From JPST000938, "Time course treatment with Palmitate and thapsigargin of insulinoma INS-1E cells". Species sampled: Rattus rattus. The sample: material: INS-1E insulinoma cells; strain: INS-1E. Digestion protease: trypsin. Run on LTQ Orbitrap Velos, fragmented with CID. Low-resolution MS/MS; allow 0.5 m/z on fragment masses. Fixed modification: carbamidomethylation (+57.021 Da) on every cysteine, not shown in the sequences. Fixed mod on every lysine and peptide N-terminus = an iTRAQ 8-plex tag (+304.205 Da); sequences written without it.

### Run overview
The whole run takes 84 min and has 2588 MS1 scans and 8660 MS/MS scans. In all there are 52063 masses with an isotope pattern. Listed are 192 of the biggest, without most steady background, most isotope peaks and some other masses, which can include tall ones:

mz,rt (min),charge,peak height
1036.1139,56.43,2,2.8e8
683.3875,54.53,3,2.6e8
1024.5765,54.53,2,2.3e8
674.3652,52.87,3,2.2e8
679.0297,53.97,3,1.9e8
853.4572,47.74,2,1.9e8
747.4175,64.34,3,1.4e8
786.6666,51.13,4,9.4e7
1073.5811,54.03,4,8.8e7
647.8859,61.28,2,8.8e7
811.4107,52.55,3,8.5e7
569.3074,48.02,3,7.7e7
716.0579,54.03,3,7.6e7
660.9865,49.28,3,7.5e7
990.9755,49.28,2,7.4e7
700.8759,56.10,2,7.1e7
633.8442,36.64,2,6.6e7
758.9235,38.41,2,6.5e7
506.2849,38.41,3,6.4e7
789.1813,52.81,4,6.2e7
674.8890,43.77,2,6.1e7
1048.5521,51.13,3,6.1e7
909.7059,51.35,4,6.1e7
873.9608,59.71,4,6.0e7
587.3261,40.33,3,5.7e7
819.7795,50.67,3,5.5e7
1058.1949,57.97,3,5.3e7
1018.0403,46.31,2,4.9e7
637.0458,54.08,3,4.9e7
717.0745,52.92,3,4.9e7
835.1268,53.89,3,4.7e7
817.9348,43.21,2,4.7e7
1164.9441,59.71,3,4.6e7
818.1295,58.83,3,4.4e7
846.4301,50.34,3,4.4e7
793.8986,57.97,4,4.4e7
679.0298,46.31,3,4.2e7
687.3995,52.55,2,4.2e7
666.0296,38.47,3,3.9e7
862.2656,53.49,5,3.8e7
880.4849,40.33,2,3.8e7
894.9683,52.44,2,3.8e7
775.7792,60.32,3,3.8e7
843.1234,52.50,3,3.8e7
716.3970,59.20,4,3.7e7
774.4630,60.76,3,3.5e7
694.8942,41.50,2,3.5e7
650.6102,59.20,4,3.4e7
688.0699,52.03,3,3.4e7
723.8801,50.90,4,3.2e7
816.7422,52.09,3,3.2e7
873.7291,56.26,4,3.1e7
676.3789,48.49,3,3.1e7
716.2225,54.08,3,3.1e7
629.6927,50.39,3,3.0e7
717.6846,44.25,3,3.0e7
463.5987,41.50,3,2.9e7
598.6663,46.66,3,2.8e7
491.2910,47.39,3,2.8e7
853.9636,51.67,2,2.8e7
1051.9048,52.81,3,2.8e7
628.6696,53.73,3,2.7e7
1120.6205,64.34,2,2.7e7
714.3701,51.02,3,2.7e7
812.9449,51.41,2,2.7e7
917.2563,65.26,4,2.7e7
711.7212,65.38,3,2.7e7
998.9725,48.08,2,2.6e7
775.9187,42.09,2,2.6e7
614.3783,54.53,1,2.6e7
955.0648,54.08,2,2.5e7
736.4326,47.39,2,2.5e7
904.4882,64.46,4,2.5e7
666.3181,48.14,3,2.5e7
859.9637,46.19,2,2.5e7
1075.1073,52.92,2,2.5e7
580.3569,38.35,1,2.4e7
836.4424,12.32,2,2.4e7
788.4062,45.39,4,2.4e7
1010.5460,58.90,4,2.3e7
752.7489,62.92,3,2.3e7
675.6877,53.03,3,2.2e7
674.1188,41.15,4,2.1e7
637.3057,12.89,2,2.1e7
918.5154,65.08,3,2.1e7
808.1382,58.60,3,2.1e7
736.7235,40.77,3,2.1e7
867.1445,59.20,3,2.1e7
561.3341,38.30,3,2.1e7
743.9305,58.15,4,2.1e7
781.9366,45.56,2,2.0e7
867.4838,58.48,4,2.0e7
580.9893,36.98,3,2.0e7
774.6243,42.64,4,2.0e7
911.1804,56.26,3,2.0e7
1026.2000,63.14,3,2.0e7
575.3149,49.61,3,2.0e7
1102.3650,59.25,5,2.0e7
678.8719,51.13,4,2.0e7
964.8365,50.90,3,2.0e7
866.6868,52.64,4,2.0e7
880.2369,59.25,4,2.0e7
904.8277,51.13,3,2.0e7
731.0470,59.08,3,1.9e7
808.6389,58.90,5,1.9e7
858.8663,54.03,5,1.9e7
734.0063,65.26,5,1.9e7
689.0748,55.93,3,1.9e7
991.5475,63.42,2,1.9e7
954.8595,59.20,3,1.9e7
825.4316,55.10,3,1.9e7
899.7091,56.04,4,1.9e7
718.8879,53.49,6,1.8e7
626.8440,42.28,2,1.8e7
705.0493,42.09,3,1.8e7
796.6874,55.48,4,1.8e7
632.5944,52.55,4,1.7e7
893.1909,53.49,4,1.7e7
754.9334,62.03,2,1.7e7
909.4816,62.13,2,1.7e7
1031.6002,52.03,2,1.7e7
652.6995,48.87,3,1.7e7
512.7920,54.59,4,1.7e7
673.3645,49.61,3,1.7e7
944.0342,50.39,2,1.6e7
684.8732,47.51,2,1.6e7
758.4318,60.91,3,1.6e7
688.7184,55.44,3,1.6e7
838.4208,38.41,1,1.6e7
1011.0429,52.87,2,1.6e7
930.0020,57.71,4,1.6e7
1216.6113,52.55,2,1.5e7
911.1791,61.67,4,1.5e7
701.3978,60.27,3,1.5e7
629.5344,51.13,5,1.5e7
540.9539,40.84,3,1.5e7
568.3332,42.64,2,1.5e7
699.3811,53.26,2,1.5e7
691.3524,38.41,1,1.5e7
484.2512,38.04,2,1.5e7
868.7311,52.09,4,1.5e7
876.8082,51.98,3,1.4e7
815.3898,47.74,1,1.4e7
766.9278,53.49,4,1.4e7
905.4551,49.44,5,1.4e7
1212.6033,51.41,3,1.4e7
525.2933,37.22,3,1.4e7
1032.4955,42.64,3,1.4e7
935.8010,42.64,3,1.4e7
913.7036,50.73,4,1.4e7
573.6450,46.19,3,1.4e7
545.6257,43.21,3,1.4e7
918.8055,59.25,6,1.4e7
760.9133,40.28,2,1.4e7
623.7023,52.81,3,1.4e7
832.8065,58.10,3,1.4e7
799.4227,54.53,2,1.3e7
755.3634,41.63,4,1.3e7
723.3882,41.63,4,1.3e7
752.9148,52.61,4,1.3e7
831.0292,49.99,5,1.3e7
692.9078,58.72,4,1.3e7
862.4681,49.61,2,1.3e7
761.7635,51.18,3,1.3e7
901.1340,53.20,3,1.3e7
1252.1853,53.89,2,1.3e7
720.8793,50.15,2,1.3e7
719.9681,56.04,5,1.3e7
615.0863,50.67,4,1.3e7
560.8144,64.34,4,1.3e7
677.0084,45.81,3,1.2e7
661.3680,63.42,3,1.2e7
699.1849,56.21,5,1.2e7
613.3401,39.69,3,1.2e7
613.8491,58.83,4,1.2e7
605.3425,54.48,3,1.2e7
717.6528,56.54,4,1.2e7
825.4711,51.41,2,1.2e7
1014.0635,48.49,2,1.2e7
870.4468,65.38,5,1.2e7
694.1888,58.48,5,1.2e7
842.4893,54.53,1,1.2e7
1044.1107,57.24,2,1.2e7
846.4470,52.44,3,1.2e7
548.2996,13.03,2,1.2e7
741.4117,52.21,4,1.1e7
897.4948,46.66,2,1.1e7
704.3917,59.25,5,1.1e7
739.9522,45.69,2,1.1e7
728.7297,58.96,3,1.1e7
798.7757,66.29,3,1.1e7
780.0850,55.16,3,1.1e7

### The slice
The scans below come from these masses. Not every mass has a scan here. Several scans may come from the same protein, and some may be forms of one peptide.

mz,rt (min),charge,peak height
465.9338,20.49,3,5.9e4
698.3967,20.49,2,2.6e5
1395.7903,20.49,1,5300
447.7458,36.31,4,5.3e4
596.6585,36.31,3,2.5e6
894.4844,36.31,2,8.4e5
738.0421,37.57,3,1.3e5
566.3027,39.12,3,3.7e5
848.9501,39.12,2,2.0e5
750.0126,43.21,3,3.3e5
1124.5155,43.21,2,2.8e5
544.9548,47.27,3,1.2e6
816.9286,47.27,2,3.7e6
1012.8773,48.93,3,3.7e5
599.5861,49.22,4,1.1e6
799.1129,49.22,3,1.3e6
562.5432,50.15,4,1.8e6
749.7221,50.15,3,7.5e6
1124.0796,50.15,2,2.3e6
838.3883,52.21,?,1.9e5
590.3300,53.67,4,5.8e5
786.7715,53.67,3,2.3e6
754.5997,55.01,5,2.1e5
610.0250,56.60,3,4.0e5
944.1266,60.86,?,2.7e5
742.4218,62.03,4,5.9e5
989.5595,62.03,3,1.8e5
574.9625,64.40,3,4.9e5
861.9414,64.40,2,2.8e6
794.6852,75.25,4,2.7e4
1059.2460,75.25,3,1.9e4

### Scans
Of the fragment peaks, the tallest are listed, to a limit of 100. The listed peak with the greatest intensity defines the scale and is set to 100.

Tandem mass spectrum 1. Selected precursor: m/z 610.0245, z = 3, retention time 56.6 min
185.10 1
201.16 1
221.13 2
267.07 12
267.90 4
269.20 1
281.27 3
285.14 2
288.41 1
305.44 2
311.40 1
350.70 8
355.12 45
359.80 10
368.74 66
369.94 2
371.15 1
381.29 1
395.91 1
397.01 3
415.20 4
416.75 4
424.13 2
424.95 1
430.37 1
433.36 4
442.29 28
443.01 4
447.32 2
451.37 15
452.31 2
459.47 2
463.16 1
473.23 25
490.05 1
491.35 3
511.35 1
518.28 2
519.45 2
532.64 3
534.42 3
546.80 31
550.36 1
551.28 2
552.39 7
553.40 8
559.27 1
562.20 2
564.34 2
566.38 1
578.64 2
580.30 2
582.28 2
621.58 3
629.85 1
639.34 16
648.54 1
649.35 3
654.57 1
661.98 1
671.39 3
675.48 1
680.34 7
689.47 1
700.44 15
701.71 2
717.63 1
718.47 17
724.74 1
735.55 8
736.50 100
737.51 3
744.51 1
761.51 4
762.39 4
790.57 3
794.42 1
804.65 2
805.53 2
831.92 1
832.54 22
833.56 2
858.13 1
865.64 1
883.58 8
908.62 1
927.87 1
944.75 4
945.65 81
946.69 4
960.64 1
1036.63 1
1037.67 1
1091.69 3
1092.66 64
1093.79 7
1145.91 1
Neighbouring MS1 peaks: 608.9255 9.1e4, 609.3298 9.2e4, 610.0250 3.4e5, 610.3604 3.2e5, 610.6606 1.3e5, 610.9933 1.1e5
Peak annotations: y4-H2O++ = 359.80, y4++ = 368.74, b5++ = 416.75, y5++ = 442.29, y1 = 451.37, y1 13C = 452.31, b6++ = 473.23, b7++ = 546.80, y2 = 552.39, y3 or b9++ = 639.34, y9++ = 649.35, y4-H2O = 718.47, y4 = 736.50, y4 13C = 737.51, b4 = 761.51, b5 = 832.54, b5 13C = 833.56, y5 = 883.58, b6 = 945.65, b6 13C = 946.69, b7 = 1092.66, b7 13C = 1093.79
Best match: LLDDALFPSTK, probability 99%

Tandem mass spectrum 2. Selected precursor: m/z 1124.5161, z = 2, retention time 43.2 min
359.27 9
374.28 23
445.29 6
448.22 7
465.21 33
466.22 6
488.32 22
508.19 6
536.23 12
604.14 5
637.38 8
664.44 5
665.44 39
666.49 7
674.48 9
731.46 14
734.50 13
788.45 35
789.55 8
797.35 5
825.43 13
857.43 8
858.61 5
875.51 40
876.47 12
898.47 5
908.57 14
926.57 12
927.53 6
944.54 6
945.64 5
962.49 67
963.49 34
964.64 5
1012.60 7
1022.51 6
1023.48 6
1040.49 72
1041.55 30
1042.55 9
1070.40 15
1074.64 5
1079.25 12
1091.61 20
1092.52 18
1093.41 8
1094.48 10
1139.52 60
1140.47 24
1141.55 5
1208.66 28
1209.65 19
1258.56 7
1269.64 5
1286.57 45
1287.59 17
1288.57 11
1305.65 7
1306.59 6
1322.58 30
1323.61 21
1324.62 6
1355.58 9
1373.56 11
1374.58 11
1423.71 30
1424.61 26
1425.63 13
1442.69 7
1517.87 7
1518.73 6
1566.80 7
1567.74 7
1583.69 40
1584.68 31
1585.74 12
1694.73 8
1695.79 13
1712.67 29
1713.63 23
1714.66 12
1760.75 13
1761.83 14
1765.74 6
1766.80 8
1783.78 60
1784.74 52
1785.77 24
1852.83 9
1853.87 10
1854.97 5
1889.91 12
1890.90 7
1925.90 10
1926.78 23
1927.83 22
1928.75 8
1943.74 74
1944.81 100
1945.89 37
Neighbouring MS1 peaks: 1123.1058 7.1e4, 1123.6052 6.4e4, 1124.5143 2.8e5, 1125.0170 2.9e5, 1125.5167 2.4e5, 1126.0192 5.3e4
Peak annotations: y3 = 359.27, b1 = 465.21, b1 13C = 466.22, y4 = 488.32, a2 = 508.19, b2 = 536.23, a3 = 637.38, b3 = 665.44, b3 13C = 666.49, y6 = 674.48, y7 = 731.46, y8 = 788.45, y8 13C = 789.55, a4 = 797.35, b4 = 825.43, y9-H2O = 857.43, y9-H2O 13C = 858.61, y9 = 875.51, y9 13C = 876.47, a5 = 898.47, y10-H2O = 944.54, y10-H2O 13C = 945.64, y10 = 962.49, y10 13C = 963.49, a6 = 1012.60, b6-H2O = 1022.51, b6 = 1040.49, b6 13C = 1041.55, y11-H2O = 1091.61, b7 = 1139.52, b7 13C = 1140.47, y12 = 1208.66, y12 13C = 1209.65, a8 = 1258.56, b8-NH3 = 1269.64, b8 = 1286.57, b8 13C = 1287.59, y13-NH3 = 1305.65, y13-NH3 13C = 1306.59, y13 = 1322.58, y13 13C = 1323.61, b9-H2O = 1355.58, b9 = 1373.56, b9 13C = 1374.58, y14 = 1423.71, y14 13C = 1424.61, b10-H2O = 1442.69, b11 = 1517.87, b11 13C = 1518.73, y15-NH3 = 1566.80, y15-NH3 13C = 1567.74, y15 = 1583.69, y15 13C = 1584.68, y16-H2O = 1694.73, y16-NH3 = 1695.79, y16 = 1712.67, y16 13C = 1713.63, b14 = 1760.75, b14 13C = 1761.83, y17-H2O = 1765.74, y17-NH3 = 1766.80, y17 = 1783.78, y17 13C = 1784.74, b15 = 1889.91, b15 13C = 1890.90
Best match: CAECTNVFSSGGGEELAR, probability 99%

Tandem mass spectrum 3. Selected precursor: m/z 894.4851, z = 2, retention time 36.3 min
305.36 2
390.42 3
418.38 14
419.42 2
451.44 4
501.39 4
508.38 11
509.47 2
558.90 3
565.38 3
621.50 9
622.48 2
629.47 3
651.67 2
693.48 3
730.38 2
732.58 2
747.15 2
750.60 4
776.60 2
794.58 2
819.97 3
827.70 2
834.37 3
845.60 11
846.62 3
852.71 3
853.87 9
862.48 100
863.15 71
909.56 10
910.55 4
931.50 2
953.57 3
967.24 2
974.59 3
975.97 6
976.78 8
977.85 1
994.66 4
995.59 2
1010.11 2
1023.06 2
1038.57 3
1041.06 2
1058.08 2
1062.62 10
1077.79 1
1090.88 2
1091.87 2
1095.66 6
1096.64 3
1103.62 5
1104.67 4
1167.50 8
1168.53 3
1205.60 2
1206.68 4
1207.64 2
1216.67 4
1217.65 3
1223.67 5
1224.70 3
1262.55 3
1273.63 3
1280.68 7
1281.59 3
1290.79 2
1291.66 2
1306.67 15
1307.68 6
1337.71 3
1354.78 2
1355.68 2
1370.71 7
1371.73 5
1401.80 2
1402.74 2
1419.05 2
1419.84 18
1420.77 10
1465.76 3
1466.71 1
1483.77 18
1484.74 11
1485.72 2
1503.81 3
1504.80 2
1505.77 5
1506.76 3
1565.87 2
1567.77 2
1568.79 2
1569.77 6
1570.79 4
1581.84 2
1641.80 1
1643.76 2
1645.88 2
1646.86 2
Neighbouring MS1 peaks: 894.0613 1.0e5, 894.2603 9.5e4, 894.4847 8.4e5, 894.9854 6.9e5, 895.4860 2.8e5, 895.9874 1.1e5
Peak annotations: a1 = 390.42, b1 = 418.38, b1 13C = 419.42, y1 = 451.44, y2 = 508.38, y2 13C = 509.47, b2 = 565.38, y3 = 621.50, y3 13C = 622.48, b3 = 693.48, y4 = 750.60, y5-NH3 = 862.48, b5 = 909.56, b5 13C = 910.55, y6 = 994.66, y6 13C = 995.59, b6 = 1038.57, y7 = 1095.66, y7 13C = 1096.64, b7 = 1167.50, b7 13C = 1168.53, y8-H2O = 1205.60, y8-NH3 = 1206.68, y8-NH3 13C = 1207.64, y8 = 1223.67, y8 13C = 1224.70, b8 = 1280.68, b8 13C = 1281.59, b9 = 1337.71, y9 = 1370.71, y9 13C = 1371.73
Best match: IM(ox)QTDEEIGK, probability 99%

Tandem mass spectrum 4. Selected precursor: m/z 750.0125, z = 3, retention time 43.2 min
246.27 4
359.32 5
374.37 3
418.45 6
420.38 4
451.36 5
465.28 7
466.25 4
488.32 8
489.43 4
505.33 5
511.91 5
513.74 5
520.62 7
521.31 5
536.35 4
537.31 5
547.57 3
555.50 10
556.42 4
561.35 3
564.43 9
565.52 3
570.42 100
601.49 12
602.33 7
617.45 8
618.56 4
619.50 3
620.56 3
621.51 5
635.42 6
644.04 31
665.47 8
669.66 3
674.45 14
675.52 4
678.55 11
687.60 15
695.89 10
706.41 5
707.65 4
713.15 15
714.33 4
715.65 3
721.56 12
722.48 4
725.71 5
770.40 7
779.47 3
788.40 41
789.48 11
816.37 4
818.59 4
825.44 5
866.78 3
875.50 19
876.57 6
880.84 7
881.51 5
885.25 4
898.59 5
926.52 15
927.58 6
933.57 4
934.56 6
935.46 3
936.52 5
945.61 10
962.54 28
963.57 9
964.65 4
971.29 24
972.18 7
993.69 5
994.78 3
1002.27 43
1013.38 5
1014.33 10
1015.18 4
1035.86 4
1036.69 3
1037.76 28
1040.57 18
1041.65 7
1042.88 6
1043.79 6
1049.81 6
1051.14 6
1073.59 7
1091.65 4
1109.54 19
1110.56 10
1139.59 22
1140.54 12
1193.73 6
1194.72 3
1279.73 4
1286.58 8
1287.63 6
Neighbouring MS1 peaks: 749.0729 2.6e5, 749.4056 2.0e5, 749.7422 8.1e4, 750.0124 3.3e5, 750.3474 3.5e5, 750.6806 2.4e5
Same neutral mass as scan 2, at another charge and at about the same time. The peaks in common include scan 2's b7, b8, y3, y4, y6, y8, y9 and y10.
Peak annotations: y2 = 246.27, y3 = 359.32, b1 = 465.28, y4 = 488.32, b2 = 536.35, y11++ = 555.50, b7++ = 570.42, y5 = 617.45, y5 13C = 618.56, b8++ = 644.04, b3 = 665.47, y6 = 674.45, y6 13C = 675.52, b9-H2O++ = 678.55, b9++ = 687.60, y8 = 788.40, y8 13C = 789.48, b4 = 825.44, y9 = 875.50, y9 13C = 876.57, b5 = 926.52, b5 13C = 927.58, b15++ = 945.61, y10 = 962.54, y10 13C = 963.57, b16++ = 1002.27, b17++ = 1037.76, b6 = 1040.57, b6 13C = 1041.65, y11 = 1109.54, y11 13C = 1110.56, b7 = 1139.59, b7 13C = 1140.54, b8 = 1286.58, b8 13C = 1287.63
Best match: CAECTNVFSSGGGEELAR, probability 99%

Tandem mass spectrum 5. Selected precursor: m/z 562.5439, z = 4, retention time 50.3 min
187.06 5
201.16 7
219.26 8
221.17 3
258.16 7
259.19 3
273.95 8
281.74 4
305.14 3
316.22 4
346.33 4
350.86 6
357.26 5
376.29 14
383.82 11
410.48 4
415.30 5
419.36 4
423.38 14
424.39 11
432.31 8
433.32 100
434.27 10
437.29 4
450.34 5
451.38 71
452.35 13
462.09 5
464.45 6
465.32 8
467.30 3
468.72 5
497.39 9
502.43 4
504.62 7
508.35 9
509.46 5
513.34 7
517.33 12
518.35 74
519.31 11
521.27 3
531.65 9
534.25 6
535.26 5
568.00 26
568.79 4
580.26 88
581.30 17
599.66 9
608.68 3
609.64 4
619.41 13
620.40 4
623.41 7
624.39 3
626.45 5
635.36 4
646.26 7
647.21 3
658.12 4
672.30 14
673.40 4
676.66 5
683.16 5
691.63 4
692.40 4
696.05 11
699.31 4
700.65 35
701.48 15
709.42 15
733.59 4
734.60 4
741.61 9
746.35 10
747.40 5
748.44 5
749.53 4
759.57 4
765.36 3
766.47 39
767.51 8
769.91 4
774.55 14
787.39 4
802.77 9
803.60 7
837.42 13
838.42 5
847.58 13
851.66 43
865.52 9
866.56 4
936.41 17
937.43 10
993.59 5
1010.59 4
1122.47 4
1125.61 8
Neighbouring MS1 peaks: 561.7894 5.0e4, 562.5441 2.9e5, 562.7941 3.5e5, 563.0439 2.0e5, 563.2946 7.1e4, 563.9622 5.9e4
Peak annotations: b1 = 376.29, y4++ = 383.82, b2-H2O = 415.30, y1 = 451.38, y1 13C = 452.35, a3 = 518.35, y2 = 580.26, y2 13C = 581.30, y8++ = 619.41, y9++ or b5 = 700.65, y3 = 709.42, b11++ = 741.61, y4 = 766.47, y4 13C = 767.51, b12++ = 769.91, y10++ = 774.55, y11++ = 802.77, b6 = 847.58, y12++ = 851.66, y5 = 865.52, y5 13C = 866.56, y14++ = 936.41, b7 = 1010.59, b8 = 1125.61
Best match: AGLPGFYDPCVGEEK, probability 99%

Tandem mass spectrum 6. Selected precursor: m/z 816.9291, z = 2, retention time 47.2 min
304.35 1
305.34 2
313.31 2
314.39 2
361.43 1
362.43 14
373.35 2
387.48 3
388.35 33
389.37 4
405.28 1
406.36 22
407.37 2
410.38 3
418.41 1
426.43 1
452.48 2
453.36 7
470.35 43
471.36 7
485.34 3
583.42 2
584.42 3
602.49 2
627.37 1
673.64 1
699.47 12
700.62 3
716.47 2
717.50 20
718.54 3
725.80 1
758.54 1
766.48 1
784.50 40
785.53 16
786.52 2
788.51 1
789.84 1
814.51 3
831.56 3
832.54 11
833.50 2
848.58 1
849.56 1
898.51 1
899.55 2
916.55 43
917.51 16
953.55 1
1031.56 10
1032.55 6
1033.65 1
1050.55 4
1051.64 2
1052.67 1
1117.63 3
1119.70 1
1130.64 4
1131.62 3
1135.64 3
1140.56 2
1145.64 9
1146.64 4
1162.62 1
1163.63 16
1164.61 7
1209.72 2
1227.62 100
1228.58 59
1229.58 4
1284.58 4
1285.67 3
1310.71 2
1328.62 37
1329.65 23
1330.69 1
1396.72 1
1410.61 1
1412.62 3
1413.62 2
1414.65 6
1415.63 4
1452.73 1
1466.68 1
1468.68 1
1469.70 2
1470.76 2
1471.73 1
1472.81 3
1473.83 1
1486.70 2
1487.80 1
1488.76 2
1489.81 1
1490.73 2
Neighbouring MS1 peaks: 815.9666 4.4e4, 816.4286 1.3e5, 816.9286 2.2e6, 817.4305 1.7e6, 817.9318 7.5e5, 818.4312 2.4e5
Peak annotations: y3 = 373.35, b1 = 406.36, b1 13C = 407.37, y4-NH3 = 453.36, y4 = 470.35, y4 13C = 471.36, b2-H2O = 485.34, y5 = 583.42, b3-H2O = 584.42, b3 = 602.49, b4-H2O = 699.47, b4-H2O 13C = 700.62, b4 = 717.50, b4 13C = 718.54, y6-NH3 = 784.50, y6-NH3 13C = 785.53, b5-H2O = 814.51, b5 = 832.54, b5 13C = 833.50, y7 = 916.55, y7 13C = 917.51, y8 = 1031.56, b6 = 1050.55, b6 13C = 1051.64, y9 = 1130.64, y9 13C = 1131.62, a7 = 1135.64, b7-H2O = 1145.64, b7-H2O 13C = 1146.64, b7 = 1163.63, b7 13C = 1164.61, y10-H2O = 1209.72, y10 = 1227.62, y10 13C = 1228.58
Best match: TPVDDW(diox)IPPTR, probability 90%

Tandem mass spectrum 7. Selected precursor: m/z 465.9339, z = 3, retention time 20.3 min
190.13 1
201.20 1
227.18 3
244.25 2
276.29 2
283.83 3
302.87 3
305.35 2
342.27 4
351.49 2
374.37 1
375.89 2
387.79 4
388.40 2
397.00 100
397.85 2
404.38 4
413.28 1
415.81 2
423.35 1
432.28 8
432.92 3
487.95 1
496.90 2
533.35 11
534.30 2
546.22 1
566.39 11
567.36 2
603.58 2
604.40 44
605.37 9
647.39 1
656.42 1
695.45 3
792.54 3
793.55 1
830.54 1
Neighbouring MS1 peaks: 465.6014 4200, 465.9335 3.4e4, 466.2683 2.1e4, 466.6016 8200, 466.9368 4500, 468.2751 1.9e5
Peak annotations: y2++ = 283.83, b4-H2O++ = 342.27, y4-H2O++ = 387.79, y4++ = 397.00, b1 = 404.38, b5++ = 415.81, y5++ = 432.28, b2 = 533.35, b2 13C = 534.30, y2 = 566.39, y2 13C = 567.36, b3 = 604.40, b3 13C = 605.37, y3 = 695.45, y4 = 792.54, y4 13C = 793.55, b5 = 830.54
Best match: VEAPEDK, probability 99%

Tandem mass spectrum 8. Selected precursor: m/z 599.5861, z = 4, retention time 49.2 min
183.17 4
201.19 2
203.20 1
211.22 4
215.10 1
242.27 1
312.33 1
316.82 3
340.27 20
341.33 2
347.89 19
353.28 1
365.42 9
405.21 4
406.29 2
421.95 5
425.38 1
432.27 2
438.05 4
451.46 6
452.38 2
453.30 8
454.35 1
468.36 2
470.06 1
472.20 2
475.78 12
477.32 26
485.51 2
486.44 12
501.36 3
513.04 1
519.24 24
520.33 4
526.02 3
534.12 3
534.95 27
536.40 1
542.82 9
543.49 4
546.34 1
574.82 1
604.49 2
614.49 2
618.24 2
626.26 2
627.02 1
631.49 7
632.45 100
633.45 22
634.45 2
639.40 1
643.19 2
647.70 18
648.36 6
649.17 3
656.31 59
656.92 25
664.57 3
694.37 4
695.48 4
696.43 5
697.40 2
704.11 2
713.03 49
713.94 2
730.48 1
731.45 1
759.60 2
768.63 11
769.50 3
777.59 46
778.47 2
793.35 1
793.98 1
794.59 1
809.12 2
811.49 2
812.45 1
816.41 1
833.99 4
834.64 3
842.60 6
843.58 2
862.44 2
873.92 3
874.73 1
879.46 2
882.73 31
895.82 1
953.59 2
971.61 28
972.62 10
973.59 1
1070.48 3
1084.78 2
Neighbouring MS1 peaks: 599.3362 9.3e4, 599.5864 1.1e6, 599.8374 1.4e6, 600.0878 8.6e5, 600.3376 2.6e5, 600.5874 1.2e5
Peak annotations: y3++ = 347.89, b4++ = 365.42, y1 = 451.46, y1 13C = 452.38, y10+++ = 475.78, y6++ = 477.32, b6++ = 486.44, b2-H2O = 501.36, y7++ = 534.95, b7++ = 542.82, b3 = 632.45, b3 13C = 633.45, y9++ = 656.31, b9++ = 664.57, y10++ = 713.03, y11-H2O++ = 768.63, y11++ = 777.59, y12++ = 833.99, b5 = 842.60, b5 13C = 843.58, y13++ = 882.73, b6 = 971.61, b6 13C = 972.62, b7 = 1084.78
Best match: TLLPLELQDDGSDSRK, probability 99%

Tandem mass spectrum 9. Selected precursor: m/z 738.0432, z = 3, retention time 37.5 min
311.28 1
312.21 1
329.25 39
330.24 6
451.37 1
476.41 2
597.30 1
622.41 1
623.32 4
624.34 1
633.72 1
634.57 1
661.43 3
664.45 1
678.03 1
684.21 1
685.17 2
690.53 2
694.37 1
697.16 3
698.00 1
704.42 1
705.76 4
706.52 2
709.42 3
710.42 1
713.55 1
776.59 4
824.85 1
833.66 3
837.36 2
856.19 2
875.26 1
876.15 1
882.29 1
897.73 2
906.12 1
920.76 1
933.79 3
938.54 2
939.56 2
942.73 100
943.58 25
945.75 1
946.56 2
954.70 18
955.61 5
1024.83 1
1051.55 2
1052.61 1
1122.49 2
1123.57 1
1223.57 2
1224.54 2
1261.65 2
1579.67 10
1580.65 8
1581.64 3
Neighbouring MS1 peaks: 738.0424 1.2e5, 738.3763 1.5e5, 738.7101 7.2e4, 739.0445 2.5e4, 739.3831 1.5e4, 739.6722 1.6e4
Peak annotations: y3 = 329.25, y8++ = 476.41, b4 = 661.43, b11++ = 709.42, y14++ = 776.59, b6 = 833.66, b15++ = 942.73
Best match: PGSDTALTVDRTYSDPGR, probability 90%

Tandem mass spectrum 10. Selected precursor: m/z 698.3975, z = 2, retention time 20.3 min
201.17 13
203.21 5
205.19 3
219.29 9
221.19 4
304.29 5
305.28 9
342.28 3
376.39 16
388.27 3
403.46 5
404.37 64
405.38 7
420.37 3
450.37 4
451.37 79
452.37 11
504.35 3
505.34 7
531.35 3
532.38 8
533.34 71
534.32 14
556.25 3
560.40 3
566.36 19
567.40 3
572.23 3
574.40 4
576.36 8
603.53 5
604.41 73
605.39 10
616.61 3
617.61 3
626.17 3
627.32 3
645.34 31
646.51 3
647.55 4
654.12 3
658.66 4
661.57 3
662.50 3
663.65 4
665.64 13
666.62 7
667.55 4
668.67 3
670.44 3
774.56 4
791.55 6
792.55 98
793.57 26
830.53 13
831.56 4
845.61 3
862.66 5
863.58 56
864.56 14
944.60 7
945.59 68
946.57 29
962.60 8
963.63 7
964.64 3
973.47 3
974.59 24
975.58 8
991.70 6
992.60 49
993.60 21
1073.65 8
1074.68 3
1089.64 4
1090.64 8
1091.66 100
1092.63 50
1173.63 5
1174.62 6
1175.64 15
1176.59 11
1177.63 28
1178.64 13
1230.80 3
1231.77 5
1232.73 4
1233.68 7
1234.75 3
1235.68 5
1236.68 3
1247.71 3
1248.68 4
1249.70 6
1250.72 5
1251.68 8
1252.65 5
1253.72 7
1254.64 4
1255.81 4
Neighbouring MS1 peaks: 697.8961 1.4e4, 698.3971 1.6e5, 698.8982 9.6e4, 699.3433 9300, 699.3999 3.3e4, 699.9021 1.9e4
The same neutral mass as scan 7, at another charge and at about the same time. Recurring here: scan 7's b1, b2, b3, b5, y2 and y4.
Peak annotations: a1 = 376.39, b1 = 404.37, b1 13C = 405.38, y1 = 451.37, y1 13C = 452.37, a2 = 505.34, b2 = 533.34, b2 13C = 534.32, y2 = 566.36, y2 13C = 567.40, a3 = 576.36, b3 = 604.41, b3 13C = 605.39, y4-H2O = 774.56, y4 = 792.55, y4 13C = 793.57, b5 = 830.53, b5 13C = 831.56, y5-H2O = 845.61, y5 = 863.58, y5 13C = 864.56, b6 = 945.59, b6 13C = 946.57, y6-H2O = 974.59, y6 = 992.60, y6 13C = 993.60
Best match: VEAPEDK, probability 95%

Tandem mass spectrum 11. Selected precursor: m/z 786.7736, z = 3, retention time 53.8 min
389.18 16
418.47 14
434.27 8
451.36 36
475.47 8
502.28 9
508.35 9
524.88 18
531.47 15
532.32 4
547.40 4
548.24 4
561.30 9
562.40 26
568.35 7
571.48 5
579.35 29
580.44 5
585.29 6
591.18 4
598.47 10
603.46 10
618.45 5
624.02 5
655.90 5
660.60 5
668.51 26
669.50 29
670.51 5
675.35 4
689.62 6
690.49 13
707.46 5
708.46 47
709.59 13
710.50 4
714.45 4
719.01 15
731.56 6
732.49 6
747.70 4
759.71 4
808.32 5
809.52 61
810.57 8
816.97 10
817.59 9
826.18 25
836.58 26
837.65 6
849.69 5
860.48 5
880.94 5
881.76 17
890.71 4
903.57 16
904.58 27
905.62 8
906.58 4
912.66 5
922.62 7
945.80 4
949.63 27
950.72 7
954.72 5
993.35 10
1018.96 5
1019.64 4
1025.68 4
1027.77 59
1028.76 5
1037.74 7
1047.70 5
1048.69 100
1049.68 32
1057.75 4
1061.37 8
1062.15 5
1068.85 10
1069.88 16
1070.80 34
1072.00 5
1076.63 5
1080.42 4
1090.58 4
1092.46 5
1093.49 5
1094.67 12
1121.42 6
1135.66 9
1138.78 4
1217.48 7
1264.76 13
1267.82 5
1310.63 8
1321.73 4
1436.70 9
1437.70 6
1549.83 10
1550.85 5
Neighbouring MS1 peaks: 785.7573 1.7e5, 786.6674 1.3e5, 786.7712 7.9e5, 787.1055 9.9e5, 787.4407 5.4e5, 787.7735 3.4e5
Peak annotations: b1 = 418.47, y1 = 451.36, b7++ = 524.88, b2 = 531.47, b2 13C = 532.32, y2-NH3 = 562.40, b8++ = 568.35, y2 = 579.35, y2 13C = 580.44, y8-H2O++ = 603.46, b3 = 618.45, y9++ = 655.90, b4 = 689.62, y3-H2O = 690.49, y3 = 708.46, y3 13C = 709.59, b11++ = 719.01, y4 = 809.52, y4 13C = 810.57, b13-H2O++ = 816.97, b13++ = 826.18, b5 = 836.58, b5 13C = 837.65, b14-H2O++ = 881.76, b14++ = 890.71, y5-H2O = 904.58, y5-H2O 13C = 905.62, y5 = 922.62, b6 = 949.63, b6 13C = 950.72, b15++ = 954.72, y6-H2O = 1019.64, y6 = 1037.74, b7 = 1048.69, b7 13C = 1049.68, y7-H2O = 1076.63, y7 = 1094.67, b8 = 1135.66, b9 = 1264.76, y9 = 1310.63, b10 = 1321.73, b11 = 1436.70, b11 13C = 1437.70, b12 = 1549.83, b12 13C = 1550.85
Best match: LLSAM(ox)LVSEGDLTEQK, probability 99%

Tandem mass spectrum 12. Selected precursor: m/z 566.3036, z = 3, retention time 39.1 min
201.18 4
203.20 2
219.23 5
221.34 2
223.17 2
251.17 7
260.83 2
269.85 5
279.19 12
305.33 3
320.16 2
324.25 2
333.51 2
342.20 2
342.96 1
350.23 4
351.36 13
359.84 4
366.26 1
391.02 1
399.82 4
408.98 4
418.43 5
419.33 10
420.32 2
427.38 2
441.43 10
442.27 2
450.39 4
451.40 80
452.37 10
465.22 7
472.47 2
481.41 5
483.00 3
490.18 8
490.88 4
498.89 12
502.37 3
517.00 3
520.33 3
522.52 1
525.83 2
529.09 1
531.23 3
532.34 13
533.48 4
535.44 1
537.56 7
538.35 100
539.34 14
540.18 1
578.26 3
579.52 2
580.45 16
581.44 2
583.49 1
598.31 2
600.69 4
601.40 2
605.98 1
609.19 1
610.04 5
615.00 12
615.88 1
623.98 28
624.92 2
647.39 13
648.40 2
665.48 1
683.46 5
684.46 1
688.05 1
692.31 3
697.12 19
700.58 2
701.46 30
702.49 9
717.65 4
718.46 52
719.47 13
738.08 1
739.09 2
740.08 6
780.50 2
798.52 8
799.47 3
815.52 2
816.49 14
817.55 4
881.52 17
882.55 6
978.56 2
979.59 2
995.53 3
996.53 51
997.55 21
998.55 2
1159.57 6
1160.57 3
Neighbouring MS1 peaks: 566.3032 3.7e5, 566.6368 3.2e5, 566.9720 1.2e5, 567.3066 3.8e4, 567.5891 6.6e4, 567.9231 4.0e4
Peak annotations: y2++ = 269.85, b4++ = 359.84, y4++ = 408.98, b1 = 419.33, b1 13C = 420.32, b5++ = 441.43, y1 = 451.40, y1 13C = 452.37, y5++ or b6-H2O++ = 490.18, b6++ = 498.89, y6++ = 525.83, b2 = 532.34, b2 13C = 533.48, y2 = 538.35, y2 13C = 539.34, b7++ = 580.45, b8-H2O++ = 615.00, b8++ = 623.98, b3 = 647.39, b3 13C = 648.40, y3-H2O = 683.46, y3-H2O 13C = 684.46, y3 = 701.46, y3 13C = 702.49, b4 = 718.46, b4 13C = 719.47, y4-H2O = 798.52, y4 = 816.49, y4 13C = 817.55, b5 = 881.52, b5 13C = 882.55, y5 = 979.59, b6 = 996.53, b6 13C = 997.55, b7 = 1159.57, b7 13C = 1160.57
Best match: NLDAYDYSK, probability 99%

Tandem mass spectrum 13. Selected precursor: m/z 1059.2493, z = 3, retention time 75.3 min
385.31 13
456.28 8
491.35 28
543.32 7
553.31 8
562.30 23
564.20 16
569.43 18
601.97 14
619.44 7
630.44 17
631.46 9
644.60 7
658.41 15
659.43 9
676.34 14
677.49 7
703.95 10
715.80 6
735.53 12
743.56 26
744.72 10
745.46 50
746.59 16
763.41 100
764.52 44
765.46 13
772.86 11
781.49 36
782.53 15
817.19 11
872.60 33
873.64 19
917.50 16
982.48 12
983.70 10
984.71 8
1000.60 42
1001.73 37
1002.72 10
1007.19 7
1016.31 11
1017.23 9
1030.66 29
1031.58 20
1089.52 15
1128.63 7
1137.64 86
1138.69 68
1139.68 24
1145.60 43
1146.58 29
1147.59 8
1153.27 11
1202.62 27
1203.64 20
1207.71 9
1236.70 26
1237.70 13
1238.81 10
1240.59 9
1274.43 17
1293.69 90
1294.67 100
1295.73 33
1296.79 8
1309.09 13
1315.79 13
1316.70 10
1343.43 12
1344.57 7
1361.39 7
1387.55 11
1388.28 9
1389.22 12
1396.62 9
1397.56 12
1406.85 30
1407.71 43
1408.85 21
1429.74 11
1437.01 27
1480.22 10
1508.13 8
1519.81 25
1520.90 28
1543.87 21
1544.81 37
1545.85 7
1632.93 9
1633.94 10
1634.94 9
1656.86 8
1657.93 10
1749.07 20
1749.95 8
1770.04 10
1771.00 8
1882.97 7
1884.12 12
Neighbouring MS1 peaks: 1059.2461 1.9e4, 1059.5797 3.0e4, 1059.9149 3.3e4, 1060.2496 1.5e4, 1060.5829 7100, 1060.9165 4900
Peak annotations: y3 = 385.31, y4 = 456.28, b2 = 491.35, y5 = 543.32, b3 = 562.30, y10++ = 569.43, b4 = 619.44, y6 = 630.44, b5-H2O or b12++ = 658.41, b5 = 676.34, b5 13C = 677.49, y13++ = 703.95, y7 = 743.56, y7 13C = 744.72, b6-H2O = 745.46, b6-H2O 13C = 746.59, b6 = 763.41, b6 13C = 764.52, y22+++ or b14++ = 772.86, y15++ = 817.19, y8 = 872.60, y8 13C = 873.64, b8 = 917.50, y9 = 1000.60, y19-H2O++ = 1007.19, y19++ = 1016.31, b9 = 1030.66, b9 13C = 1031.58, b10-NH3 = 1128.63, y10 = 1137.64, y10 13C = 1138.69, b10 = 1145.60, b10 13C = 1146.58, b11 = 1202.62, b11 13C = 1203.64, y11 = 1236.70, y11 13C = 1237.70, y12 = 1293.69, b12 = 1315.79, b12 13C = 1316.70, y27++ = 1343.43, b26++ = 1396.62, y13 = 1406.85, y28++ = 1407.71, y14 = 1519.81, y14 13C = 1520.90, b14 = 1543.87, y15 = 1632.93, y15 13C = 1633.94, b15 = 1656.86, b15 13C = 1657.93, b16 = 1770.04, b16 13C = 1771.00, b17 = 1882.97
Best match: GEAGGSPGLDGLLDLLLGVHQELSSAPLR, probability 99%

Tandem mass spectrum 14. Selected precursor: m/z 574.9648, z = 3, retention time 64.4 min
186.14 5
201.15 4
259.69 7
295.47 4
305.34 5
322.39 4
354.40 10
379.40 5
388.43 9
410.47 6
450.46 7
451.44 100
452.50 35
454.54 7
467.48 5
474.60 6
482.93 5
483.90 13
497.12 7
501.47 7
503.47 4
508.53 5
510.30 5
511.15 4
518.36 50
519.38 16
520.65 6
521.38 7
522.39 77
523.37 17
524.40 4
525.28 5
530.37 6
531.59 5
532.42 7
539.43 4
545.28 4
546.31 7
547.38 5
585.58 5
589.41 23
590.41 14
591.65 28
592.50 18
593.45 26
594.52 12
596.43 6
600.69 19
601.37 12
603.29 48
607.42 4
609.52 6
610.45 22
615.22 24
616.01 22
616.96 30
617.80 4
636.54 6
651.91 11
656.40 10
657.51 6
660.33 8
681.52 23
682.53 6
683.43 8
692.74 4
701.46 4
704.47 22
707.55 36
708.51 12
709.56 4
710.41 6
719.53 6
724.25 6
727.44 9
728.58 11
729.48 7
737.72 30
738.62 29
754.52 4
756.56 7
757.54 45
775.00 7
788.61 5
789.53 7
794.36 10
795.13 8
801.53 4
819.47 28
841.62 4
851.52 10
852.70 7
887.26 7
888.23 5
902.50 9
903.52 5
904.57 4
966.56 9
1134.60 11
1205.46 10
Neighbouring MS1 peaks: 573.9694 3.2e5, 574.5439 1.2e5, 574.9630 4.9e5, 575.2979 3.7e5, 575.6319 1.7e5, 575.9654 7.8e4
Peak annotations: y2 = 322.39, y7++ = 410.47, y8++ = 483.90, b6++ = 510.30, y4 = 518.36, y4 13C = 519.38, b2-H2O = 521.38, b2 = 539.43, y5 = 589.41, b8++ = 603.29, b3 = 610.45, y11++ = 636.54, b9++ = 651.91, b10++ = 701.46, y6 = 704.47, b4 = 757.54, b11++ = 775.00, y7 = 819.47, y8 = 966.56, b7 = 1134.60
Best match: FSAFFDDAPVFR, probability 99%

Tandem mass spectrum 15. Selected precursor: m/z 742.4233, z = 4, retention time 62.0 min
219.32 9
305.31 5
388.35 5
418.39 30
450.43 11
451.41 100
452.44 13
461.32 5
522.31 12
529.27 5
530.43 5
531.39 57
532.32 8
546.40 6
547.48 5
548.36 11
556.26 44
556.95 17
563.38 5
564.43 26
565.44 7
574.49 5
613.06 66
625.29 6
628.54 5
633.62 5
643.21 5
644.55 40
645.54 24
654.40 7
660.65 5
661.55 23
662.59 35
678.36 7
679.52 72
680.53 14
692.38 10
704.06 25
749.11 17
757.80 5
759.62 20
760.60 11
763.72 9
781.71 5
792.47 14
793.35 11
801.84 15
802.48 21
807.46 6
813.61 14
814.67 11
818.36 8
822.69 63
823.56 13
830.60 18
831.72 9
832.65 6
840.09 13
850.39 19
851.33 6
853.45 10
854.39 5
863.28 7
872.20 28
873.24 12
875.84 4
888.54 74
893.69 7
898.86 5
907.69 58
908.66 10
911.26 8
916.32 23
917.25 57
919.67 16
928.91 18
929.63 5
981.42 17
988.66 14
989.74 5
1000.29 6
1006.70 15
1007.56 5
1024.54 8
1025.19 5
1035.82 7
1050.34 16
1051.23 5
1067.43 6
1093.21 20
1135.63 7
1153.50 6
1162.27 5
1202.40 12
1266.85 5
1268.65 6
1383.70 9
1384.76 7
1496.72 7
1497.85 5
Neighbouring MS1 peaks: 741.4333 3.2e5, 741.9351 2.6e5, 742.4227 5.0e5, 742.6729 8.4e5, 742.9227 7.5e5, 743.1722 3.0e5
Peak annotations: b1 = 418.39, y1 = 451.41, y1 13C = 452.44, b2 = 531.39, b2 13C = 532.32, y2 = 564.43, y2 13C = 565.44, y5++ = 613.06, b3 = 644.55, y3-H2O = 661.55, y6++ = 662.59, y3 = 679.52, y3 13C = 680.53, b9++ = 692.38, b10++ = 749.11, b4 = 759.62, b4 13C = 760.60, y8++ = 792.47, b11-H2O++ = 813.61, b11++ = 822.69, y9++ = 850.39, b12++ = 872.20, y10++ = 907.69, b5 or b13-H2O++ = 919.67, b13++ = 928.91, y11++ = 981.42, b6-H2O = 988.66, b6-H2O 13C = 989.74, b6 = 1006.70, b6 13C = 1007.56, y14++ = 1162.27, b15++ = 1202.40, b8 = 1268.65, b9 = 1383.70, b9 13C = 1384.76, b10 = 1496.72, b10 13C = 1497.85
Best match: LIIDCSFDDLM(ox)VLKDIK, probability 99%

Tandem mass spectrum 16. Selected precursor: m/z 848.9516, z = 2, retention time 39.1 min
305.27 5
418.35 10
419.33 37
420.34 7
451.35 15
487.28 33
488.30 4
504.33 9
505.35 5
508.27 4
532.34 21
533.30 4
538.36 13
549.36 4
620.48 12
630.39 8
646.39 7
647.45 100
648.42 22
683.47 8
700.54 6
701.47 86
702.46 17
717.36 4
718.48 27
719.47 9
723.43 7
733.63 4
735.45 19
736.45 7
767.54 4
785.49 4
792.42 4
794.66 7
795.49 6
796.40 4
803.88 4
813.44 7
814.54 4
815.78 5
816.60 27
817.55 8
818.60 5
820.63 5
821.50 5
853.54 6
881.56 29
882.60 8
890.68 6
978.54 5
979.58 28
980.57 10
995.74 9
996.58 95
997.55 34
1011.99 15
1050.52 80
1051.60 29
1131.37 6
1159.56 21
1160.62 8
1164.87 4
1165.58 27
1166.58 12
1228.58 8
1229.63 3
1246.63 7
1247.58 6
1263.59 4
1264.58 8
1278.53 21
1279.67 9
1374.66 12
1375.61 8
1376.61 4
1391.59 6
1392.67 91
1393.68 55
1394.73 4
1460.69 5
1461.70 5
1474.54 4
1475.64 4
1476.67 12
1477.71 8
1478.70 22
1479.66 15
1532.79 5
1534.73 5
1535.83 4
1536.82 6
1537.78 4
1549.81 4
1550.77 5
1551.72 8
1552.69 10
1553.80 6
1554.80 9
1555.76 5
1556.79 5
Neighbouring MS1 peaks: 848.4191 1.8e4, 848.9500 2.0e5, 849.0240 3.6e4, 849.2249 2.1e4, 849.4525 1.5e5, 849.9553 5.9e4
The same neutral mass as scan 12, in a different charge state and at about the same time. Shared peaks include that scan's b5, b6, b7, y1, y2, y3, y4 and y5.
Peak annotations: b1 = 419.33, b1 13C = 420.34, y1 = 451.35, a2 = 504.33, b2 = 532.34, b2 13C = 533.30, y2 = 538.36, b3-NH3 = 630.39, b3 = 647.45, b3 13C = 648.42, y3-H2O = 683.47, b4-H2O = 700.54, y3 = 701.47, y3 13C = 702.46, b4 = 718.48, b4 13C = 719.47, y4 = 816.60, y4 13C = 817.55, a5 = 853.54, b5 = 881.56, b5 13C = 882.60, b6-H2O = 978.54, y5 = 979.58, y5 13C = 980.57, b6 = 996.58, b6 13C = 997.55, y6 = 1050.52, y6 13C = 1051.60, b7 = 1159.56, b7 13C = 1160.62, y7 = 1165.58, y7 13C = 1166.58, b8-H2O = 1228.58, b8 = 1246.63, b8 13C = 1247.58
Best match: NLDAYDYSK, probability 99%

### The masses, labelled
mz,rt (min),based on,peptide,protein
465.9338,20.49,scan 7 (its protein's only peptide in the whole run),VEAPEDK,Hspa4l (rests on one peptide)
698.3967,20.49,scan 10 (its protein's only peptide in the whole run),VEAPEDK,Hspa4l (rests on one peptide)
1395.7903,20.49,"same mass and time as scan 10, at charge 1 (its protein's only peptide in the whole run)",VEAPEDK,Hspa4l (rests on one peptide)
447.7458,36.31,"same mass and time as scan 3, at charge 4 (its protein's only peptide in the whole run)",IM(ox)QTDEEIGK,Drap1 (rests on one peptide)
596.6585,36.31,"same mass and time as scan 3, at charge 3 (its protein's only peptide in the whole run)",IM(ox)QTDEEIGK,Drap1 (rests on one peptide)
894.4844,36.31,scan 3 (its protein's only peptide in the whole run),IM(ox)QTDEEIGK,Drap1 (rests on one peptide)
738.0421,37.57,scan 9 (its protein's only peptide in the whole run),PGSDTALTVDRTYSDPGR,Tmcc3 (rests on one peptide)
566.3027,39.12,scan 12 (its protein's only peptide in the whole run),NLDAYDYSK,Ankzf1 (rests on one peptide)
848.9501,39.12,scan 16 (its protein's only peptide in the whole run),NLDAYDYSK,Ankzf1 (rests on one peptide)
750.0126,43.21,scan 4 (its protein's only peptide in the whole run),CAECTNVFSSGGGEELAR,Nubp2 (rests on one peptide)
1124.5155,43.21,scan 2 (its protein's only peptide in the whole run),CAECTNVFSSGGGEELAR,Nubp2 (rests on one peptide)
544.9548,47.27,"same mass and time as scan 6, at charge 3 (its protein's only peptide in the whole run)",TPVDDW(diox)IPPTR,Trim25 (rests on one peptide)
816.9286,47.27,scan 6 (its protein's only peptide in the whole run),TPVDDW(diox)IPPTR,Trim25 (rests on one peptide)
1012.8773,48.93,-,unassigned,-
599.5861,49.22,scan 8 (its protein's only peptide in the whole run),TLLPLELQDDGSDSRK,Vps72 (rests on one peptide)
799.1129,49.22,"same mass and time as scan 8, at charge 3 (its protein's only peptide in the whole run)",TLLPLELQDDGSDSRK,Vps72 (rests on one peptide)
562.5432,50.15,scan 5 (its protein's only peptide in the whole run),AGLPGFYDPCVGEEK,Dnajc11 (rests on one peptide)
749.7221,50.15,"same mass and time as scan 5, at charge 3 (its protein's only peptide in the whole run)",AGLPGFYDPCVGEEK,Dnajc11 (rests on one peptide)
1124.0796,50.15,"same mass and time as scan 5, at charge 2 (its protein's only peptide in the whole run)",AGLPGFYDPCVGEEK,Dnajc11 (rests on one peptide)
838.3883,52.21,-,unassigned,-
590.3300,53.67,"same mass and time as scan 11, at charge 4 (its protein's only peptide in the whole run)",LLSAM(ox)LVSEGDLTEQK,Pds5a (rests on one peptide)
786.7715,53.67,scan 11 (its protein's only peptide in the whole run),LLSAM(ox)LVSEGDLTEQK,Pds5a (rests on one peptide)
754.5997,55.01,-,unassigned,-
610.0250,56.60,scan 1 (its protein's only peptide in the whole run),LLDDALFPSTK,Champ1 (rests on one peptide)
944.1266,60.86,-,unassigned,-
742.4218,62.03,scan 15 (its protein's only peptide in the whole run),LIIDCSFDDLM(ox)VLKDIK,Trmt10a (rests on one peptide)
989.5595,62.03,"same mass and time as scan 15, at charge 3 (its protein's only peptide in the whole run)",LIIDCSFDDLM(ox)VLKDIK,Trmt10a (rests on one peptide)
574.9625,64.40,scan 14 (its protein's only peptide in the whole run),FSAFFDDAPVFR,Dhx16 (rests on one peptide)
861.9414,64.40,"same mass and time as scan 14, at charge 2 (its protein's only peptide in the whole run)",FSAFFDDAPVFR,Dhx16 (rests on one peptide)
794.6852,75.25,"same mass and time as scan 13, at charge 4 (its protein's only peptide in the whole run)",GEAGGSPGLDGLLDLLLGVHQELSSAPLR,Cdc42bpg (rests on one peptide)
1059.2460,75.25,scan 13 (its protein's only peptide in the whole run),GEAGGSPGLDGLLDLLLGVHQELSSAPLR,Cdc42bpg (rests on one peptide)